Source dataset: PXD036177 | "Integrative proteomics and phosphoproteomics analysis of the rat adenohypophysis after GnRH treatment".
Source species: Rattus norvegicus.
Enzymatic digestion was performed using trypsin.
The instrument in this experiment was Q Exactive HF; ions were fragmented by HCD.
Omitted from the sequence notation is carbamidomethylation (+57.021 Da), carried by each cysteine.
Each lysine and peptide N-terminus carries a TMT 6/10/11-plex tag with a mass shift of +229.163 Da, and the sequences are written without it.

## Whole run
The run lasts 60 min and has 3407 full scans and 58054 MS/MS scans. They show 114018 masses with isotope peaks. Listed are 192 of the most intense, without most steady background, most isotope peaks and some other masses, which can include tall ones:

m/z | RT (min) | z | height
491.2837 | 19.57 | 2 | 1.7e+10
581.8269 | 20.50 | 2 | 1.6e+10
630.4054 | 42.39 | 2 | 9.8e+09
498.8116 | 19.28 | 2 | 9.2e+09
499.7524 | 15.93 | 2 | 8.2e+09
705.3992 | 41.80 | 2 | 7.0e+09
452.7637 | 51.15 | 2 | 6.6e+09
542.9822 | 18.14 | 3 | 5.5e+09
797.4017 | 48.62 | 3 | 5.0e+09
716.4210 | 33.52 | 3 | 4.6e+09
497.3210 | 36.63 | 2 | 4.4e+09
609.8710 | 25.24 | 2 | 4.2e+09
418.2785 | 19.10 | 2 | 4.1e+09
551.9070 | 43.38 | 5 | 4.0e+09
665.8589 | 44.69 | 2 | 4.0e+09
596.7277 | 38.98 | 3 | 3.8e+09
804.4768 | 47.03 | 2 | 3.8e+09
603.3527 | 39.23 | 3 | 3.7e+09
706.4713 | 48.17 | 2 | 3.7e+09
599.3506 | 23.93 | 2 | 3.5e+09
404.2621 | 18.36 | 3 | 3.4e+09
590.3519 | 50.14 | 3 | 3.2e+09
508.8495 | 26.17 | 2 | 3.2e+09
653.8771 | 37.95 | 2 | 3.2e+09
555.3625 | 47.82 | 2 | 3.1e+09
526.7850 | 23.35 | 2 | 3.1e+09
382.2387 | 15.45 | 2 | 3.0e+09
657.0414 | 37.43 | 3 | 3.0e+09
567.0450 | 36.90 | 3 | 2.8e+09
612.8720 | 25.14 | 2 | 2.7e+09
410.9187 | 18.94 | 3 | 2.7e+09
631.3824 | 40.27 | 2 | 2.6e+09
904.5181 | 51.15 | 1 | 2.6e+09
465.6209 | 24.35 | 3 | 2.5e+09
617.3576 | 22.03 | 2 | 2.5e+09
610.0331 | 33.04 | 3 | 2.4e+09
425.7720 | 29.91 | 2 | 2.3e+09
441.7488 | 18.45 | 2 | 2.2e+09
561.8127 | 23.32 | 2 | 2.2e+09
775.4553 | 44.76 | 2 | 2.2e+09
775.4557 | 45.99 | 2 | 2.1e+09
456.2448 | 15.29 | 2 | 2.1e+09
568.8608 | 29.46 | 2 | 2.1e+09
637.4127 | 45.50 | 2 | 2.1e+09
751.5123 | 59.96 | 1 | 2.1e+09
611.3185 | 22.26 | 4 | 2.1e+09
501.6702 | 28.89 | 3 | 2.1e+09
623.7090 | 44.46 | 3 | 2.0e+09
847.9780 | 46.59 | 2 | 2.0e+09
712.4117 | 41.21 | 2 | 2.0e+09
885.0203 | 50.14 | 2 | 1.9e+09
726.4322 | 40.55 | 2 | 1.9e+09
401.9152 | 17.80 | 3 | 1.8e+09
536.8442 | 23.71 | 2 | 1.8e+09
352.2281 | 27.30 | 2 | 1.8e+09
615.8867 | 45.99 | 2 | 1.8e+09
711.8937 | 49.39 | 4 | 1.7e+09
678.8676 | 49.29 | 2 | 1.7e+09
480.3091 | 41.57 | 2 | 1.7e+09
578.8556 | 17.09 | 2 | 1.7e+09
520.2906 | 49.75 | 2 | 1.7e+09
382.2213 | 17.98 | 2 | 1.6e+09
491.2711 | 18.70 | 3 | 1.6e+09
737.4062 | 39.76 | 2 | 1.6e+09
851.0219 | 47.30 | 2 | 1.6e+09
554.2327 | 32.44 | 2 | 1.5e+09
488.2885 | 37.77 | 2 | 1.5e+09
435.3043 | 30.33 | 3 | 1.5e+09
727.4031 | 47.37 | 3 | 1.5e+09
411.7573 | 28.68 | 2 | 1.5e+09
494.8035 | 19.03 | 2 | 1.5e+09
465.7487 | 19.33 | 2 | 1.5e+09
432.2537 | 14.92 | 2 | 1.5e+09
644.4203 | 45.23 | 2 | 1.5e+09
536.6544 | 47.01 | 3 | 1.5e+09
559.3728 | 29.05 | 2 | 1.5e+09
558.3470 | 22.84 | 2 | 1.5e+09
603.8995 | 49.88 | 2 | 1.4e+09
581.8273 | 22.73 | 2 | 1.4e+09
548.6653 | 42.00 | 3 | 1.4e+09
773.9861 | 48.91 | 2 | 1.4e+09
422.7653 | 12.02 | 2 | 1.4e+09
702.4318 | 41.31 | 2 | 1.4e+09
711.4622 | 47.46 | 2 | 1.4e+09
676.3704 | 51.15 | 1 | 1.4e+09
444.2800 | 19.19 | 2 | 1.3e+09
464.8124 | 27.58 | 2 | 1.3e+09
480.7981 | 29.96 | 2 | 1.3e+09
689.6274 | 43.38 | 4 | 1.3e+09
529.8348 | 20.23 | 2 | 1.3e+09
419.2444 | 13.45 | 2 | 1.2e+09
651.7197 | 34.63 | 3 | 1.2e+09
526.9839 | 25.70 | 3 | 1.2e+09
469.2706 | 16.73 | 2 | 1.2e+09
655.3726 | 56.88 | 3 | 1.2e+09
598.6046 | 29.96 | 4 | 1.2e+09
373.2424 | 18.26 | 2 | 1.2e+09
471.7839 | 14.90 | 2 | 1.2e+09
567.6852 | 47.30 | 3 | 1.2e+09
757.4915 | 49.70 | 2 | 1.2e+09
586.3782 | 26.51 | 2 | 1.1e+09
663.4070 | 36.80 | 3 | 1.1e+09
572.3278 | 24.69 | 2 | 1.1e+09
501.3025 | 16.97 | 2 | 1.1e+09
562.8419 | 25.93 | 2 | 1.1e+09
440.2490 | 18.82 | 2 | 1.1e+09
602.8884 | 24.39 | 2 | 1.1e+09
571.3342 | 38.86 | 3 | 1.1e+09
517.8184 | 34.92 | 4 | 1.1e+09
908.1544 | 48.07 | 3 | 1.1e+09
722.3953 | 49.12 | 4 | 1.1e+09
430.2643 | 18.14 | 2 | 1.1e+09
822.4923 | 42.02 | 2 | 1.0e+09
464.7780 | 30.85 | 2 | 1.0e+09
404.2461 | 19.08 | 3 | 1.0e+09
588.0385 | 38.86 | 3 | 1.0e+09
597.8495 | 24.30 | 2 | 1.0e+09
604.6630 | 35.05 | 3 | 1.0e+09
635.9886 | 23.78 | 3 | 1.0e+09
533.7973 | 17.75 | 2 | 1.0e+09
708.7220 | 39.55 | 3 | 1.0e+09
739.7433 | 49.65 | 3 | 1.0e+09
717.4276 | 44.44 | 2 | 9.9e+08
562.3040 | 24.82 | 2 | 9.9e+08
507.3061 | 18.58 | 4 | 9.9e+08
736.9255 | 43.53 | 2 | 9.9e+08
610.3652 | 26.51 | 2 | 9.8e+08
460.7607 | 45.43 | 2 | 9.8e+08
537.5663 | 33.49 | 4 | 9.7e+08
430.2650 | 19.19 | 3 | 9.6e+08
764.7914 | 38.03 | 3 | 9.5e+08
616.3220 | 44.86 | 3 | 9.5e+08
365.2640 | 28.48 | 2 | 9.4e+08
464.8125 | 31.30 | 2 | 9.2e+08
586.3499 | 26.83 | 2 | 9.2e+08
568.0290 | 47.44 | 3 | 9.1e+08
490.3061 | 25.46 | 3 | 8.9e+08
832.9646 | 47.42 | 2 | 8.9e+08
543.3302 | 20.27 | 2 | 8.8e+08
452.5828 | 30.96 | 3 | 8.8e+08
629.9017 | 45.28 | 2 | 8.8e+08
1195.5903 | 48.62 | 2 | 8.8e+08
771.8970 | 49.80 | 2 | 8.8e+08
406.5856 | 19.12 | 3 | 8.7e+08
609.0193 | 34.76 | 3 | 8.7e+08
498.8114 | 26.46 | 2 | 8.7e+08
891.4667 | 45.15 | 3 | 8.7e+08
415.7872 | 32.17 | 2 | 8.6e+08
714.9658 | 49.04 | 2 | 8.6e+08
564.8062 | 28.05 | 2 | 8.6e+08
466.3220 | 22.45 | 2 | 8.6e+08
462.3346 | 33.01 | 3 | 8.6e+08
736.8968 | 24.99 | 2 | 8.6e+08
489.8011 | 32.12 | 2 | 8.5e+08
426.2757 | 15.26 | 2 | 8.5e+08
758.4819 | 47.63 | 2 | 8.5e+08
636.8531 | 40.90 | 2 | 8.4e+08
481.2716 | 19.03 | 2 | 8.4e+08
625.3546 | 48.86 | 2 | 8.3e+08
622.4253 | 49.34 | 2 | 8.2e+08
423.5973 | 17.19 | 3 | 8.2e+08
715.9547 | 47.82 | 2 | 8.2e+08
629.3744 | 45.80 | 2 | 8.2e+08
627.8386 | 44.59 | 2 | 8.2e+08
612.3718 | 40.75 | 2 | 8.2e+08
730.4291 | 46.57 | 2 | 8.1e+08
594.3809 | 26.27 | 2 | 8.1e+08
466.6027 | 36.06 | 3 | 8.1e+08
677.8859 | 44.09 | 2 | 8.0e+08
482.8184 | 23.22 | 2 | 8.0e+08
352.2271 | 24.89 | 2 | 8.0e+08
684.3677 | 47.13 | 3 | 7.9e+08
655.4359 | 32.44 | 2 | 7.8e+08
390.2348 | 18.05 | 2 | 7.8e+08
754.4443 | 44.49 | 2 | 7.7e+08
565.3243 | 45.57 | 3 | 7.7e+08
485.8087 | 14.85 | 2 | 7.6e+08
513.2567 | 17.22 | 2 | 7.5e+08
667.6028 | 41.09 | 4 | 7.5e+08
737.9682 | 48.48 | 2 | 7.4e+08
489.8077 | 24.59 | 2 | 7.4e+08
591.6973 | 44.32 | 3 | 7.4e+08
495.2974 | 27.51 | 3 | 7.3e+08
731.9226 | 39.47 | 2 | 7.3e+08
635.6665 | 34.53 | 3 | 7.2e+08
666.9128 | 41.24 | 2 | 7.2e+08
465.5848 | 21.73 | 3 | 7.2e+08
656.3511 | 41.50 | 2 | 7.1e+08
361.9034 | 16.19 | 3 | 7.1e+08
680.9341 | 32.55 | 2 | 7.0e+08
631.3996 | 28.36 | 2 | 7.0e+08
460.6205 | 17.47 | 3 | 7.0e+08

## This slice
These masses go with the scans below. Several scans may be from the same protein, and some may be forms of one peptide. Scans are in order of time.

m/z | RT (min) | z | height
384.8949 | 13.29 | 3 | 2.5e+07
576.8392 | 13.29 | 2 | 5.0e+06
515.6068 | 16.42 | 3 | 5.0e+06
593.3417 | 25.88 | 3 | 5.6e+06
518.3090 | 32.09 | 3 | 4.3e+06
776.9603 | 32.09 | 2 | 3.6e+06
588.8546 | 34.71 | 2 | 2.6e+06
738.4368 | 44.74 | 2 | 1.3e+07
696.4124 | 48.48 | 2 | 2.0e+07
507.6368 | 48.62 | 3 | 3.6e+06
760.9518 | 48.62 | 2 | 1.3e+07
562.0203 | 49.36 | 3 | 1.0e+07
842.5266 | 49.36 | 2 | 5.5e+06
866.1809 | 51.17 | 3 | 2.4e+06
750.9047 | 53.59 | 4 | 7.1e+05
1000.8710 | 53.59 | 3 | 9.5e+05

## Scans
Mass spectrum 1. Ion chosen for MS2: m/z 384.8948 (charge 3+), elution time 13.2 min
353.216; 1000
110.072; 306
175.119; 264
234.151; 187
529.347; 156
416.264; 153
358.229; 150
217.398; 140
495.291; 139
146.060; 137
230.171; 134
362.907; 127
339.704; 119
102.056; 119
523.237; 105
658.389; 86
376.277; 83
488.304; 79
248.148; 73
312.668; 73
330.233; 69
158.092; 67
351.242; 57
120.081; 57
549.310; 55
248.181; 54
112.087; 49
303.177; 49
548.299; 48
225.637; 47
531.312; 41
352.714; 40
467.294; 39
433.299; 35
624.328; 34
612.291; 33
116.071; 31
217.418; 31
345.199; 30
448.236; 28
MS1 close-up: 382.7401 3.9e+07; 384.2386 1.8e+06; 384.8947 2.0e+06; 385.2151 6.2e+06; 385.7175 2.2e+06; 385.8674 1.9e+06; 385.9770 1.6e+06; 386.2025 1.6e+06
Identified fragments:
imm E 102.056
imm H 110.072
imm R-NH3 112.087
y1-NH3+ 158.092
y1+ 175.119
tag ion 230.171
b2++ 248.148
y2+ 303.177
b3++ 312.668
a1+ 330.233
b1+ 358.229
y3+ 416.264
a2+ 467.294
b2+ 495.291
y4+ 529.347
b3+ 624.328
y5+ 658.389
Likeliest peptide: QHELLQR
Reliability: 0.99
Other possibilities: n/a
Protein: ATP-dependent DNA helicase Q1 (Recql, Q6AYJ1)

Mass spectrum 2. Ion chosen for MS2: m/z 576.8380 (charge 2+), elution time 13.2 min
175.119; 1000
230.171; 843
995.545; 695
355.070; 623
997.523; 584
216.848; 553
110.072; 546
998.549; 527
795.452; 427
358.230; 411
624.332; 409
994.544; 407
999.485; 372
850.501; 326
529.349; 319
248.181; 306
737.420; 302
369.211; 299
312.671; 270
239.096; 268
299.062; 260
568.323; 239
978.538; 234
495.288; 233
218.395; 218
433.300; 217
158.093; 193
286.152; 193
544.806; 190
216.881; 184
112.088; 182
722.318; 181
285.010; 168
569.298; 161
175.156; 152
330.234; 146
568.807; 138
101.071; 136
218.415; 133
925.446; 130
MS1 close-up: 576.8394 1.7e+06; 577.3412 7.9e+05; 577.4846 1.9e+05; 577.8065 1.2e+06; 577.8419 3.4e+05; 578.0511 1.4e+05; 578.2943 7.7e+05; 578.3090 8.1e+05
Same neutral mass as scan 1, at another charge and at about the same time. Shared peaks include scan 1's b1+, b2+, b3+, y1+ and y4+.
Identified fragments:
imm Q 101.071
imm H 110.072
imm R-NH3 112.088
y1-NH3+ 158.093
y1+ 175.119
tag ion 230.171
y2-NH3+ 286.152
a1+ 330.234
b1+ 358.230
b4++ 369.211
b2+ 495.288
y4+ 529.349
prec-NH3++ 568.323
b3+ 624.332
b4+ 737.420
y6+ 795.452
b5+ 850.501
Likeliest peptide: QHELLQR
Reliability: 0.99
Other possibilities: n/a
Protein: ATP-dependent DNA helicase Q1 (Recql, Q6AYJ1)

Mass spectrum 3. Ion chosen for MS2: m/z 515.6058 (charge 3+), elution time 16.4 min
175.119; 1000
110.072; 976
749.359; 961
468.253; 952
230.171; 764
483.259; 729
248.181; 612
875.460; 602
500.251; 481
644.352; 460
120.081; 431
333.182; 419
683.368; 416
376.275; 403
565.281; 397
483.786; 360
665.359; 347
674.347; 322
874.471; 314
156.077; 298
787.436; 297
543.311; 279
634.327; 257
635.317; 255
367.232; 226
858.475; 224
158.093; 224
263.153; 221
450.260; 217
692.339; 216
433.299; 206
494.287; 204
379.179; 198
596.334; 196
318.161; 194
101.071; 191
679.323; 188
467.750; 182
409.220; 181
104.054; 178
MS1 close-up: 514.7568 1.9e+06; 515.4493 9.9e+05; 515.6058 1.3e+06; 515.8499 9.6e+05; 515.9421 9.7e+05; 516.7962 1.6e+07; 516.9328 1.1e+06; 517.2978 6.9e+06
Identified fragments:
imm H 110.072
y1-NH3+ 158.093
y1+ 175.119
tag ion 230.171
b3++ 263.153
y5++ 318.161
b5-H2O++ 333.182
b1+ 367.232
y3+ 409.220
b4+ 596.334
y5+ 635.317
b5-H2O+ 665.359
b5+ 683.368
y6+ 692.339
y7+ 749.359
Likeliest peptide: HASASIGGPEAYR
Reliability: 0.99
Other possibilities: n/a
Protein: Peptide chain release factor 1-like, mitochondrial (Mtrf1l, Q4V7E5)

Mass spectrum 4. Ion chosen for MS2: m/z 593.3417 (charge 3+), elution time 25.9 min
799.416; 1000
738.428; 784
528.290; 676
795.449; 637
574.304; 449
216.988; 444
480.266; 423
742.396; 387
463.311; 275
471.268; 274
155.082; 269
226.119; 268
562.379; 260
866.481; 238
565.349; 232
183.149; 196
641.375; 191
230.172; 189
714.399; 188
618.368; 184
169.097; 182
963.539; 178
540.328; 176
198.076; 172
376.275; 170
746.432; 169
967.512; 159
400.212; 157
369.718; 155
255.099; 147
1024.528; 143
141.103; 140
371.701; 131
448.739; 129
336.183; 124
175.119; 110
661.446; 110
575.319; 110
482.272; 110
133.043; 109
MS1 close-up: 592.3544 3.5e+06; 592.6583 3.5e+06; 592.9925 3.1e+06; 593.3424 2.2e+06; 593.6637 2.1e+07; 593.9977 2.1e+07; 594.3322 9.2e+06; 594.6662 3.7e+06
Identified fragments:
tag ion 230.172
y1+ 376.275
y2+ 463.311
y3+ 562.379
b4+ 618.368
y4+ 661.446
b5+ 746.432
Likeliest peptide: SSTIQDQQVVSK
Reliability: 0.90
Other possibilities: n/a
Protein: Wiskott-Aldrich syndrome protein family member (Wasf3, M0R7F3)

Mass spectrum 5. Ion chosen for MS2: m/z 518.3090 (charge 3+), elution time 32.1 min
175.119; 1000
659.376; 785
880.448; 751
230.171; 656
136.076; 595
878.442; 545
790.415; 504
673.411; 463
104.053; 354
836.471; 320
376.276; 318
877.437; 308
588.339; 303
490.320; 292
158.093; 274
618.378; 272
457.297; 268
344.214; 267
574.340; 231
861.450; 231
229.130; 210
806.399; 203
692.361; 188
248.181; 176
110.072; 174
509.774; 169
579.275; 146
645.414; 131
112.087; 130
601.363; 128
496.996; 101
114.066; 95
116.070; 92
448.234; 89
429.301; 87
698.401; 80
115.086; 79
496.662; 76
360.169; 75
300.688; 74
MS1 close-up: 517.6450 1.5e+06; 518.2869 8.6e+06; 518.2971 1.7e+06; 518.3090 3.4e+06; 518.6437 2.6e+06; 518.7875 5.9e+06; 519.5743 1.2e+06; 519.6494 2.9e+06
Identified fragments:
imm Y 136.076
tag ion 230.171
y1+ 376.276
y2+ 490.320
b4+ 574.340
y3+ 618.378
a5+ 645.414
b5+ 673.411
b6+ 836.471
Likeliest peptide: SISGVYVQNK
Reliability: 0.99
Other possibilities: n/a
Protein: Nuclear autoantigenic sperm protein (Nasp, Q66HD3)
Probable co-eluting peptide: NLMAMAR (2+, m/z 518.29): y1+ 175.119, y4+ 448.234, b2+ 457.297, y5+ 579.275, b3+ 588.339, b4+ 659.376, y6+ 692.361, b5+ 790.415, b6+ 861.450

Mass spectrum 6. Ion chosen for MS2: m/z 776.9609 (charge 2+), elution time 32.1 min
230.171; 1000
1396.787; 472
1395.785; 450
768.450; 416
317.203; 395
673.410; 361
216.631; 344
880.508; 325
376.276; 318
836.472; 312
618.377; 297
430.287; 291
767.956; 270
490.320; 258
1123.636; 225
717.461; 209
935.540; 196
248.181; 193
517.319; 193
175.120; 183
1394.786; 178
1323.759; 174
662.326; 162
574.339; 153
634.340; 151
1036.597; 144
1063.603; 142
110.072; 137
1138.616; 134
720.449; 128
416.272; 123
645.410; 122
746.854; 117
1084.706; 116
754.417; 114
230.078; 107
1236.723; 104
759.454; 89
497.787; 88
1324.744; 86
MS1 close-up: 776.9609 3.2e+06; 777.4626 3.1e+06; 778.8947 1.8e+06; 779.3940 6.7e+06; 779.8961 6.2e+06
The same neutral mass as scan 5, in a different charge state and at about the same time. The peaks in common include that scan's b4+, b5+, b6+, y1+, y2+ and y3+.
Identified fragments:
tag ion 230.171
b1+ 317.203
y1+ 376.276
b2+ 430.287
y2+ 490.320
b3+ 517.319
b4+ 574.339
y3+ 618.377
a5+ 645.410
b5+ 673.410
prec-H2O++ 767.956
prec-NH3++ 768.450
b6+ 836.472
y5+ 880.508
b7+ 935.540
y7+ 1036.597
b8+ 1063.603
y8+ 1123.636
y9+ 1236.723
Likeliest peptide: SISGVYVQNK
Reliability: 0.99
Other possibilities: n/a
Protein: Nuclear autoantigenic sperm protein (Nasp, Q66HD3)

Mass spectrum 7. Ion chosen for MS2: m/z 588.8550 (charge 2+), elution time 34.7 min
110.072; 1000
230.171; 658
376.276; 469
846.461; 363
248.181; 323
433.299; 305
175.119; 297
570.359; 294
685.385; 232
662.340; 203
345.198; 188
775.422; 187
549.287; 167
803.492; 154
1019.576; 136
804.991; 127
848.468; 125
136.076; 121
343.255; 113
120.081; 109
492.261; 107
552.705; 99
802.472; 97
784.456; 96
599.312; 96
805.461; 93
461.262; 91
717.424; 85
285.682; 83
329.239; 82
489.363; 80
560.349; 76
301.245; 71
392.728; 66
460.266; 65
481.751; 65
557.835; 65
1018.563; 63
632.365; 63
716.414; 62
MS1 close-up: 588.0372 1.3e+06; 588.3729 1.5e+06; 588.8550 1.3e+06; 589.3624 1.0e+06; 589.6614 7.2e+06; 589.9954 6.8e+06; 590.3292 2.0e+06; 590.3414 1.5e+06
Identified fragments:
y1+ 175.119
tag ion 230.171
a1+ 301.245
b1+ 329.239
b4+ 632.365
y7+ 717.424
b6-H2O+ 784.456
b6+ 802.472
y8+ 848.468
Likeliest peptide: VMATIGVTR
Reliability: 0.90
Other possibilities: n/a
Protein: Protein phosphatase 1J (Ppm1j, Q641Y6) (or a close relative)

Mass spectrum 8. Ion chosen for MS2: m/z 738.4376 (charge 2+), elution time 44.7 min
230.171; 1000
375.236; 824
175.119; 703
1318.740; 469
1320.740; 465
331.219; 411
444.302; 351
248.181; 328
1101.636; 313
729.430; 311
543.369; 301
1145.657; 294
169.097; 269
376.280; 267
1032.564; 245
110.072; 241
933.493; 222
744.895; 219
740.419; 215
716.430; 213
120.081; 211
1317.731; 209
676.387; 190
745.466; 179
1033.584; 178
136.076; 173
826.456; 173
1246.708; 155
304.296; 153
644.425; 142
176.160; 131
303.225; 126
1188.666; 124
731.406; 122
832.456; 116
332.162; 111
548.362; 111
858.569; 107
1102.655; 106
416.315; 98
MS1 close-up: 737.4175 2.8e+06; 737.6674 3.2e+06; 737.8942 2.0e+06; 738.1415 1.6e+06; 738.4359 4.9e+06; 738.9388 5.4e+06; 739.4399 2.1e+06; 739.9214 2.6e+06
Identified fragments:
y1+ 175.119
tag ion 230.171
a1+ 303.225
b1+ 331.219
y3+ 375.236
b2+ 444.302
b3+ 543.369
b4+ 644.425
prec-H2O++ 729.430
y6+ 731.406
b5+ 745.466
y7+ 832.456
y8+ 933.493
y9+ 1032.564
b8+ 1101.636
y10+ 1145.657
b9+ 1188.666
Likeliest peptide: TIVTTLQDSIR
Reliability: 0.99
Other possibilities: n/a
Protein: Thrombospondin-1 (Thbs1, A0A0G2JV24)

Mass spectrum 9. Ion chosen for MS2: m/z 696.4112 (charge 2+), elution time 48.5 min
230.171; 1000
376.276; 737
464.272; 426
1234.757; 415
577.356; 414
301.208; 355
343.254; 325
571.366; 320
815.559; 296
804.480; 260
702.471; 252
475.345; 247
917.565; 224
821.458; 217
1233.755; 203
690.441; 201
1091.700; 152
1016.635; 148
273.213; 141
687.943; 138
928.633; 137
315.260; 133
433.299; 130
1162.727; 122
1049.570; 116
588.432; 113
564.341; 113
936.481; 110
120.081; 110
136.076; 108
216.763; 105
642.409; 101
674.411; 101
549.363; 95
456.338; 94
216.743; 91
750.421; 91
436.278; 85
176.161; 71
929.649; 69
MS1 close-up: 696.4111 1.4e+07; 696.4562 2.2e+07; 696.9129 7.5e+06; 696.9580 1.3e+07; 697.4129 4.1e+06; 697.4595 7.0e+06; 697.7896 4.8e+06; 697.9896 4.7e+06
Identified fragments:
tag ion 230.171
a1+ 315.260
b1+ 343.254
y1+ 376.276
y2+ 433.299
b2+ 456.338
y3+ 564.341
b3+ 571.366
b4+ 642.409
y4+ 750.421
y5+ 821.458
y6+ 936.481
y7+ 1049.570
Likeliest peptide: LIDAWMGK
Reliability: 0.99
Other possibilities: n/a
Protein: ATP-dependent DNA helicase Q1 (Recql, Q6AYJ1)
Probable co-eluting peptide: AYILNLVK (2+, m/z 696.46): b2+ 464.272, y2+ 475.345, b3+ 577.356, y3+ 588.432, b4+ 690.441, y4+ 702.471, b5+ 804.480, y5+ 815.559, b6+ 917.565, b7+ 1016.635, y7+ 1091.700

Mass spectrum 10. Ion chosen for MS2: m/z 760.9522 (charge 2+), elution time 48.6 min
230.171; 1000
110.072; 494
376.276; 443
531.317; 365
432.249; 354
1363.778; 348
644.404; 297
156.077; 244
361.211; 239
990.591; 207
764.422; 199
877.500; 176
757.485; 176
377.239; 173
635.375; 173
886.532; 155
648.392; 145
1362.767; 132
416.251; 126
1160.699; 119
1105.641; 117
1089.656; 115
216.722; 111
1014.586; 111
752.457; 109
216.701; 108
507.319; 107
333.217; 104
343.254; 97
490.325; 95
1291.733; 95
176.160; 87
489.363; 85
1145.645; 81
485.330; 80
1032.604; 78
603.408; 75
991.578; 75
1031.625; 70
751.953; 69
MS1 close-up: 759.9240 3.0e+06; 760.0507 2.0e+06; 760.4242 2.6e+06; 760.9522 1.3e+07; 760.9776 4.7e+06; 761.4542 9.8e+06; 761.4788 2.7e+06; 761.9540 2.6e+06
Identified fragments:
tag ion 230.171
a1+ 333.217
b1+ 361.211
y1+ 376.276
b2+ 432.249
y2+ 507.319
b3+ 531.317
y3+ 635.375
b4+ 644.404
prec-H2O++ 751.953
prec-H2O++ iso1 752.457
b5+ 757.485
y4+ 764.422
y5+ 877.500
b6+ 886.532
y6+ 990.591
b7+ 1014.586
y7+ 1089.656
b8+ 1145.645
y8+ 1160.699
Likeliest peptide: MAVLLEQMK
Reliability: 0.99
Other possibilities: n/a
Protein: Nuclear autoantigenic sperm protein (Nasp, Q66HD3)

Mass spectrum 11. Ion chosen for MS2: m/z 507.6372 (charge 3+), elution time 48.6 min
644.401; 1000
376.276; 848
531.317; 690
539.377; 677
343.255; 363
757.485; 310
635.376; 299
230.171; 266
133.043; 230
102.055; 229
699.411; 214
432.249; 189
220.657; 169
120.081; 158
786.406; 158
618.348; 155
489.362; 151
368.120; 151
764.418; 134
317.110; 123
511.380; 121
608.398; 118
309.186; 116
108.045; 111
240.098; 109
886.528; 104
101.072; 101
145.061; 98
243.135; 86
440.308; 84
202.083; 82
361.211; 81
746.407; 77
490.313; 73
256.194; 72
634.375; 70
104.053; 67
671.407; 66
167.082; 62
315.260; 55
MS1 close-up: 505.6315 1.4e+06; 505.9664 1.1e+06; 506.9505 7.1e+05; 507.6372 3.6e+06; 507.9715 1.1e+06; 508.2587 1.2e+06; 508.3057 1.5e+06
Same neutral mass as scan 10, at another charge and at about the same time. Shared peaks include that scan's b2+, b3+, b4+, b5+, b6+, y1+, y3+ and y4+.
Identified fragments:
imm Q 101.072
imm E 102.055
imm M 104.053
tag ion 230.171
int LE 243.135
b1+ 361.211
y1+ 376.276
b2+ 432.249
b3+ 531.317
y3-NH3+ 618.348
y3+ 635.376
b4+ 644.401
y4-H2O+ 746.407
b5+ 757.485
y4+ 764.418
b6+ 886.528
Likeliest peptide: MAVLLEQMK
Reliability: 0.99
Other possibilities: n/a
Protein: Nuclear autoantigenic sperm protein (Nasp, Q66HD3)

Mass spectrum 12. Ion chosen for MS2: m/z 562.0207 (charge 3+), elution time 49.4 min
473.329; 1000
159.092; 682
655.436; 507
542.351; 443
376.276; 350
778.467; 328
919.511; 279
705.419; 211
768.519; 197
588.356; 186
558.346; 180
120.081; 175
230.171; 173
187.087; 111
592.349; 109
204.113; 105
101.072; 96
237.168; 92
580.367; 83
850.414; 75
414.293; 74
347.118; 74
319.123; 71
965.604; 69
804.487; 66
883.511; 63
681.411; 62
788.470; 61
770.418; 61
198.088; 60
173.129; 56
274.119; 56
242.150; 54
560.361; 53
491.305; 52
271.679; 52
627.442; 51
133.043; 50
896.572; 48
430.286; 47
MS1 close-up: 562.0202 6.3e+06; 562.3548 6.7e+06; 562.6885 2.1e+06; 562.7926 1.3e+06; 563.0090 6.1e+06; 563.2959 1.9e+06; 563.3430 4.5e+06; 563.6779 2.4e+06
Identified fragments:
imm Q 101.072
tag ion 230.171
y2++ 237.168
int LQ 242.150
y1+ 376.276
b2+ 414.293
y2+ 473.329
b3+ 542.351
y3+ 588.356
a4+ 627.442
b4+ 655.436
b5+ 768.519
y5+ 788.470
b6+ 896.572
b7-H2O+ 965.604
Likeliest peptide: ALQILQSIDPK
Reliability: 0.99
Other possibilities: n/a
Protein: Signal transducing adapter molecule 2 (Stam2, Q5XHY7)

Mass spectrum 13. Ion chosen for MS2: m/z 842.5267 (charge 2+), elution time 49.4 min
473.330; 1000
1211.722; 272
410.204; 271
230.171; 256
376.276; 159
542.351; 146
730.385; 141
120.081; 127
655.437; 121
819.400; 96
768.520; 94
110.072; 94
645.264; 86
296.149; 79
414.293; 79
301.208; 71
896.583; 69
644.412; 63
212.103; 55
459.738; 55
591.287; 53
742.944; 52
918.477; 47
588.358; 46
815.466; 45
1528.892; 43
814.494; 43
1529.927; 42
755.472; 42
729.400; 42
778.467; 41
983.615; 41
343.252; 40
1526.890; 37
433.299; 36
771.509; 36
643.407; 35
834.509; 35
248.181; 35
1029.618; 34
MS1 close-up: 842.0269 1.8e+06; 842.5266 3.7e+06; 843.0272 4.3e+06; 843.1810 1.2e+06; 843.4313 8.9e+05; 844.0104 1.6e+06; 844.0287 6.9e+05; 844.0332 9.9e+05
Same neutral mass as scan 12, in a different charge state and at about the same time. Recurring here: scan 12's b2+, b3+, b4+, b5+, b6+, y1+, y2+ and y3+.
Identified fragments:
tag ion 230.171
b1+ 301.208
y1+ 376.276
b2+ 414.293
y2+ 473.330
b3+ 542.351
y3+ 588.358
b4+ 655.437
b5+ 768.520
b6+ 896.583
b7+ 983.615
y7+ 1029.618
b9+ 1211.722
Likeliest peptide: ALQILQSIDPK
Reliability: 0.99
Other possibilities: n/a
Protein: Signal transducing adapter molecule 2 (Stam2, Q5XHY7)

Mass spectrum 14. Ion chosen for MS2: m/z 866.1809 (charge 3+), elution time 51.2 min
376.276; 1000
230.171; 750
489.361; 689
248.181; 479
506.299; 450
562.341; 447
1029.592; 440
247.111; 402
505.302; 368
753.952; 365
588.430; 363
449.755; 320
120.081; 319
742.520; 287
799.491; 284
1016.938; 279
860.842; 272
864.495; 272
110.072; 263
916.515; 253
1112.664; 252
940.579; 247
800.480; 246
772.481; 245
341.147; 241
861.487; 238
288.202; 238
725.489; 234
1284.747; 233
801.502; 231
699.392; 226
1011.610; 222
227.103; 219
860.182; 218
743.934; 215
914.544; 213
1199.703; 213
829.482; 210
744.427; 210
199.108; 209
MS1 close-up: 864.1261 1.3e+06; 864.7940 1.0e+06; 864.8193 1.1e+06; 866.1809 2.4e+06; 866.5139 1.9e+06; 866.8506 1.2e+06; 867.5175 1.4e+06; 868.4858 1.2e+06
Identified fragments:
imm H 110.072
imm F 120.081
tag ion 230.171
y1+ 376.276
y2+ 489.361
b2+ 505.302
y3+ 588.430
y4+ 725.489
b5+ 829.482
prec-H2O+++ 860.182
b6+ 916.515
y6+ 940.579
y7+ 1011.610
b7+ 1029.592
y8+ 1112.664
b9+ 1199.703
y10+ 1284.747
Likeliest peptide: QFPNISLIGLTATATNHVLK
Reliability: 0.99
Other possibilities: n/a
Protein: ATP-dependent DNA helicase Q1 (Recql, Q6AYJ1)

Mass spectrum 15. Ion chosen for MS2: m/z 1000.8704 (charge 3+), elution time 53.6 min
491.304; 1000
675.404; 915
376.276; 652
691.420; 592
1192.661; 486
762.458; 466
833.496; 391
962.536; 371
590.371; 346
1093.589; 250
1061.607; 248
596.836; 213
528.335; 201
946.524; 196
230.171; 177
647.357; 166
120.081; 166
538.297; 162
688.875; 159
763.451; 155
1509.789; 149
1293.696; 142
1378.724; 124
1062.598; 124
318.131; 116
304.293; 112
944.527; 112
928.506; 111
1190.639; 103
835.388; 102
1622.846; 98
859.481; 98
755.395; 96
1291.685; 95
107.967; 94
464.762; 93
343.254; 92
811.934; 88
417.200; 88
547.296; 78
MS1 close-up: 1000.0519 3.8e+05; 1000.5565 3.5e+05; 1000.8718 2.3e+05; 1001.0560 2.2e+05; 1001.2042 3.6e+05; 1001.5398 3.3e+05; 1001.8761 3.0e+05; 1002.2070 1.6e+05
Identified fragments:
imm F 120.081
tag ion 230.171
int TTD 318.131
y1+ 376.276
int VTTD 417.200
y2+ 491.304
b4+ 528.335
y3+ 590.371
b5+ 675.404
y4+ 691.420
y5+ 762.458
y6+ 833.496
b7+ 859.481
b8-H2O+ 928.506
y7-H2O+ 944.527
b8+ 946.524
y7+ 962.536
y8+ 1061.607
b9+ 1093.589
y9+ 1190.639
b10+ 1192.661
y10+ 1291.685
b11+ 1293.696
y11+ 1378.724
b13+ 1509.789
b14+ 1622.846
Likeliest peptide: GAGLFPSSFVTTDLSTEVEAATVDK
Reliability: 0.99
Other possibilities: n/a
Protein: Signal transducing adapter molecule 2 (Stam2, Q5XHY7)

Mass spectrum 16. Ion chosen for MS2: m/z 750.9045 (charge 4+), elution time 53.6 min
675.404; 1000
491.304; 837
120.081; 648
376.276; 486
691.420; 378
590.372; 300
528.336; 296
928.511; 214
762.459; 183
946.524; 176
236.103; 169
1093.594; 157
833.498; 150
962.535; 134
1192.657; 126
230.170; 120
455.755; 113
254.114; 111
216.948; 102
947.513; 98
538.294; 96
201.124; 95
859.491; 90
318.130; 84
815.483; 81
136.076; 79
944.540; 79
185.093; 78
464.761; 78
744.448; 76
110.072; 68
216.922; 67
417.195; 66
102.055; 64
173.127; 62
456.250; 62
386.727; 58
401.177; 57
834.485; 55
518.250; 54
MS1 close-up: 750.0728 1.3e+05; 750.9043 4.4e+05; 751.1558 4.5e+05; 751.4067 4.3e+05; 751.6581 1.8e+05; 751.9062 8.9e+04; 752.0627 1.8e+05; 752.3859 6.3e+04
Same neutral mass as scan 15, in a different charge state and at about the same time. Recurring here: scan 15's b10+, y1+, y2+, y3+, y4+, y5+, y6+ and y7+.
Identified fragments:
imm E 102.055
imm F 120.081
int VT-CO 173.127
int PS 185.093
int VT 201.124
tag ion 230.170
int TTD 318.130
y1+ 376.276
y2+ 491.304
b4+ 528.336
y3+ 590.372
b5+ 675.404
y4+ 691.420
y5-H2O+ 744.448
y5+ 762.459
y6-H2O+ 815.483
y6+ 833.498
b7+ 859.491
b8-H2O+ 928.511
b8+ 946.524
y7+ 962.535
b9+ 1093.594
b10+ 1192.657
Likeliest peptide: GAGLFPSSFVTTDLSTEVEAATVDK
Reliability: 0.99
Other possibilities: n/a
Protein: Signal transducing adapter molecule 2 (Stam2, Q5XHY7)

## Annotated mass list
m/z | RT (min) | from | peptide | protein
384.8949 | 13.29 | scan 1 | QHELLQR | Recql
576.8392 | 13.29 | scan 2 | QHELLQR | Recql
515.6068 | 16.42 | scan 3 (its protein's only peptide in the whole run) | HASASIGGPEAYR | Mtrf1l (rests on one peptide)
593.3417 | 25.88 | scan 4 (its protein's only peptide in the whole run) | SSTIQDQQVVSK | Wasf3 (rests on one peptide)
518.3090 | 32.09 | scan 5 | SISGVYVQNK | Nasp
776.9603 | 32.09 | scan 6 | SISGVYVQNK | Nasp
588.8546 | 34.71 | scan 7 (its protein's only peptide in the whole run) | VMATIGVTR | Ppm1j (or a close relative) (rests on one peptide)
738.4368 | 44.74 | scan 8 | TIVTTLQDSIR | Thbs1
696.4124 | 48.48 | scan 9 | LIDAWMGK | Recql
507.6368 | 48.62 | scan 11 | MAVLLEQMK | Nasp
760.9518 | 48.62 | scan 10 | MAVLLEQMK | Nasp
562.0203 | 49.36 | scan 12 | ALQILQSIDPK | Stam2
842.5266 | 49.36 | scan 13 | ALQILQSIDPK | Stam2
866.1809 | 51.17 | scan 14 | QFPNISLIGLTATATNHVLK | Recql
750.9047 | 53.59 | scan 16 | GAGLFPSSFVTTDLSTEVEAATVDK | Stam2
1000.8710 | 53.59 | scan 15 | GAGLFPSSFVTTDLSTEVEAATVDK | Stam2

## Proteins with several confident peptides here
- Scans 1, 2, 9 and 14: 3 peptides of ATP-dependent DNA helicase Q1 (Recql, Q6AYJ1). These scans cover residues 32-38, 244-263 and 515-522 of its 621 residues.
- Scans 5, 6, 10 and 11: 2 peptides of Nuclear autoantigenic sperm protein (Nasp, Q66HD3). These scans cover residues 242-251 and 606-614 of its 776 residues.
- Scans 12, 13, 15 and 16: 2 peptides of Signal transducing adapter molecule 2 (Stam2, Q5XHY7). These scans cover residues 247-271 and 300-310 of its 523 residues.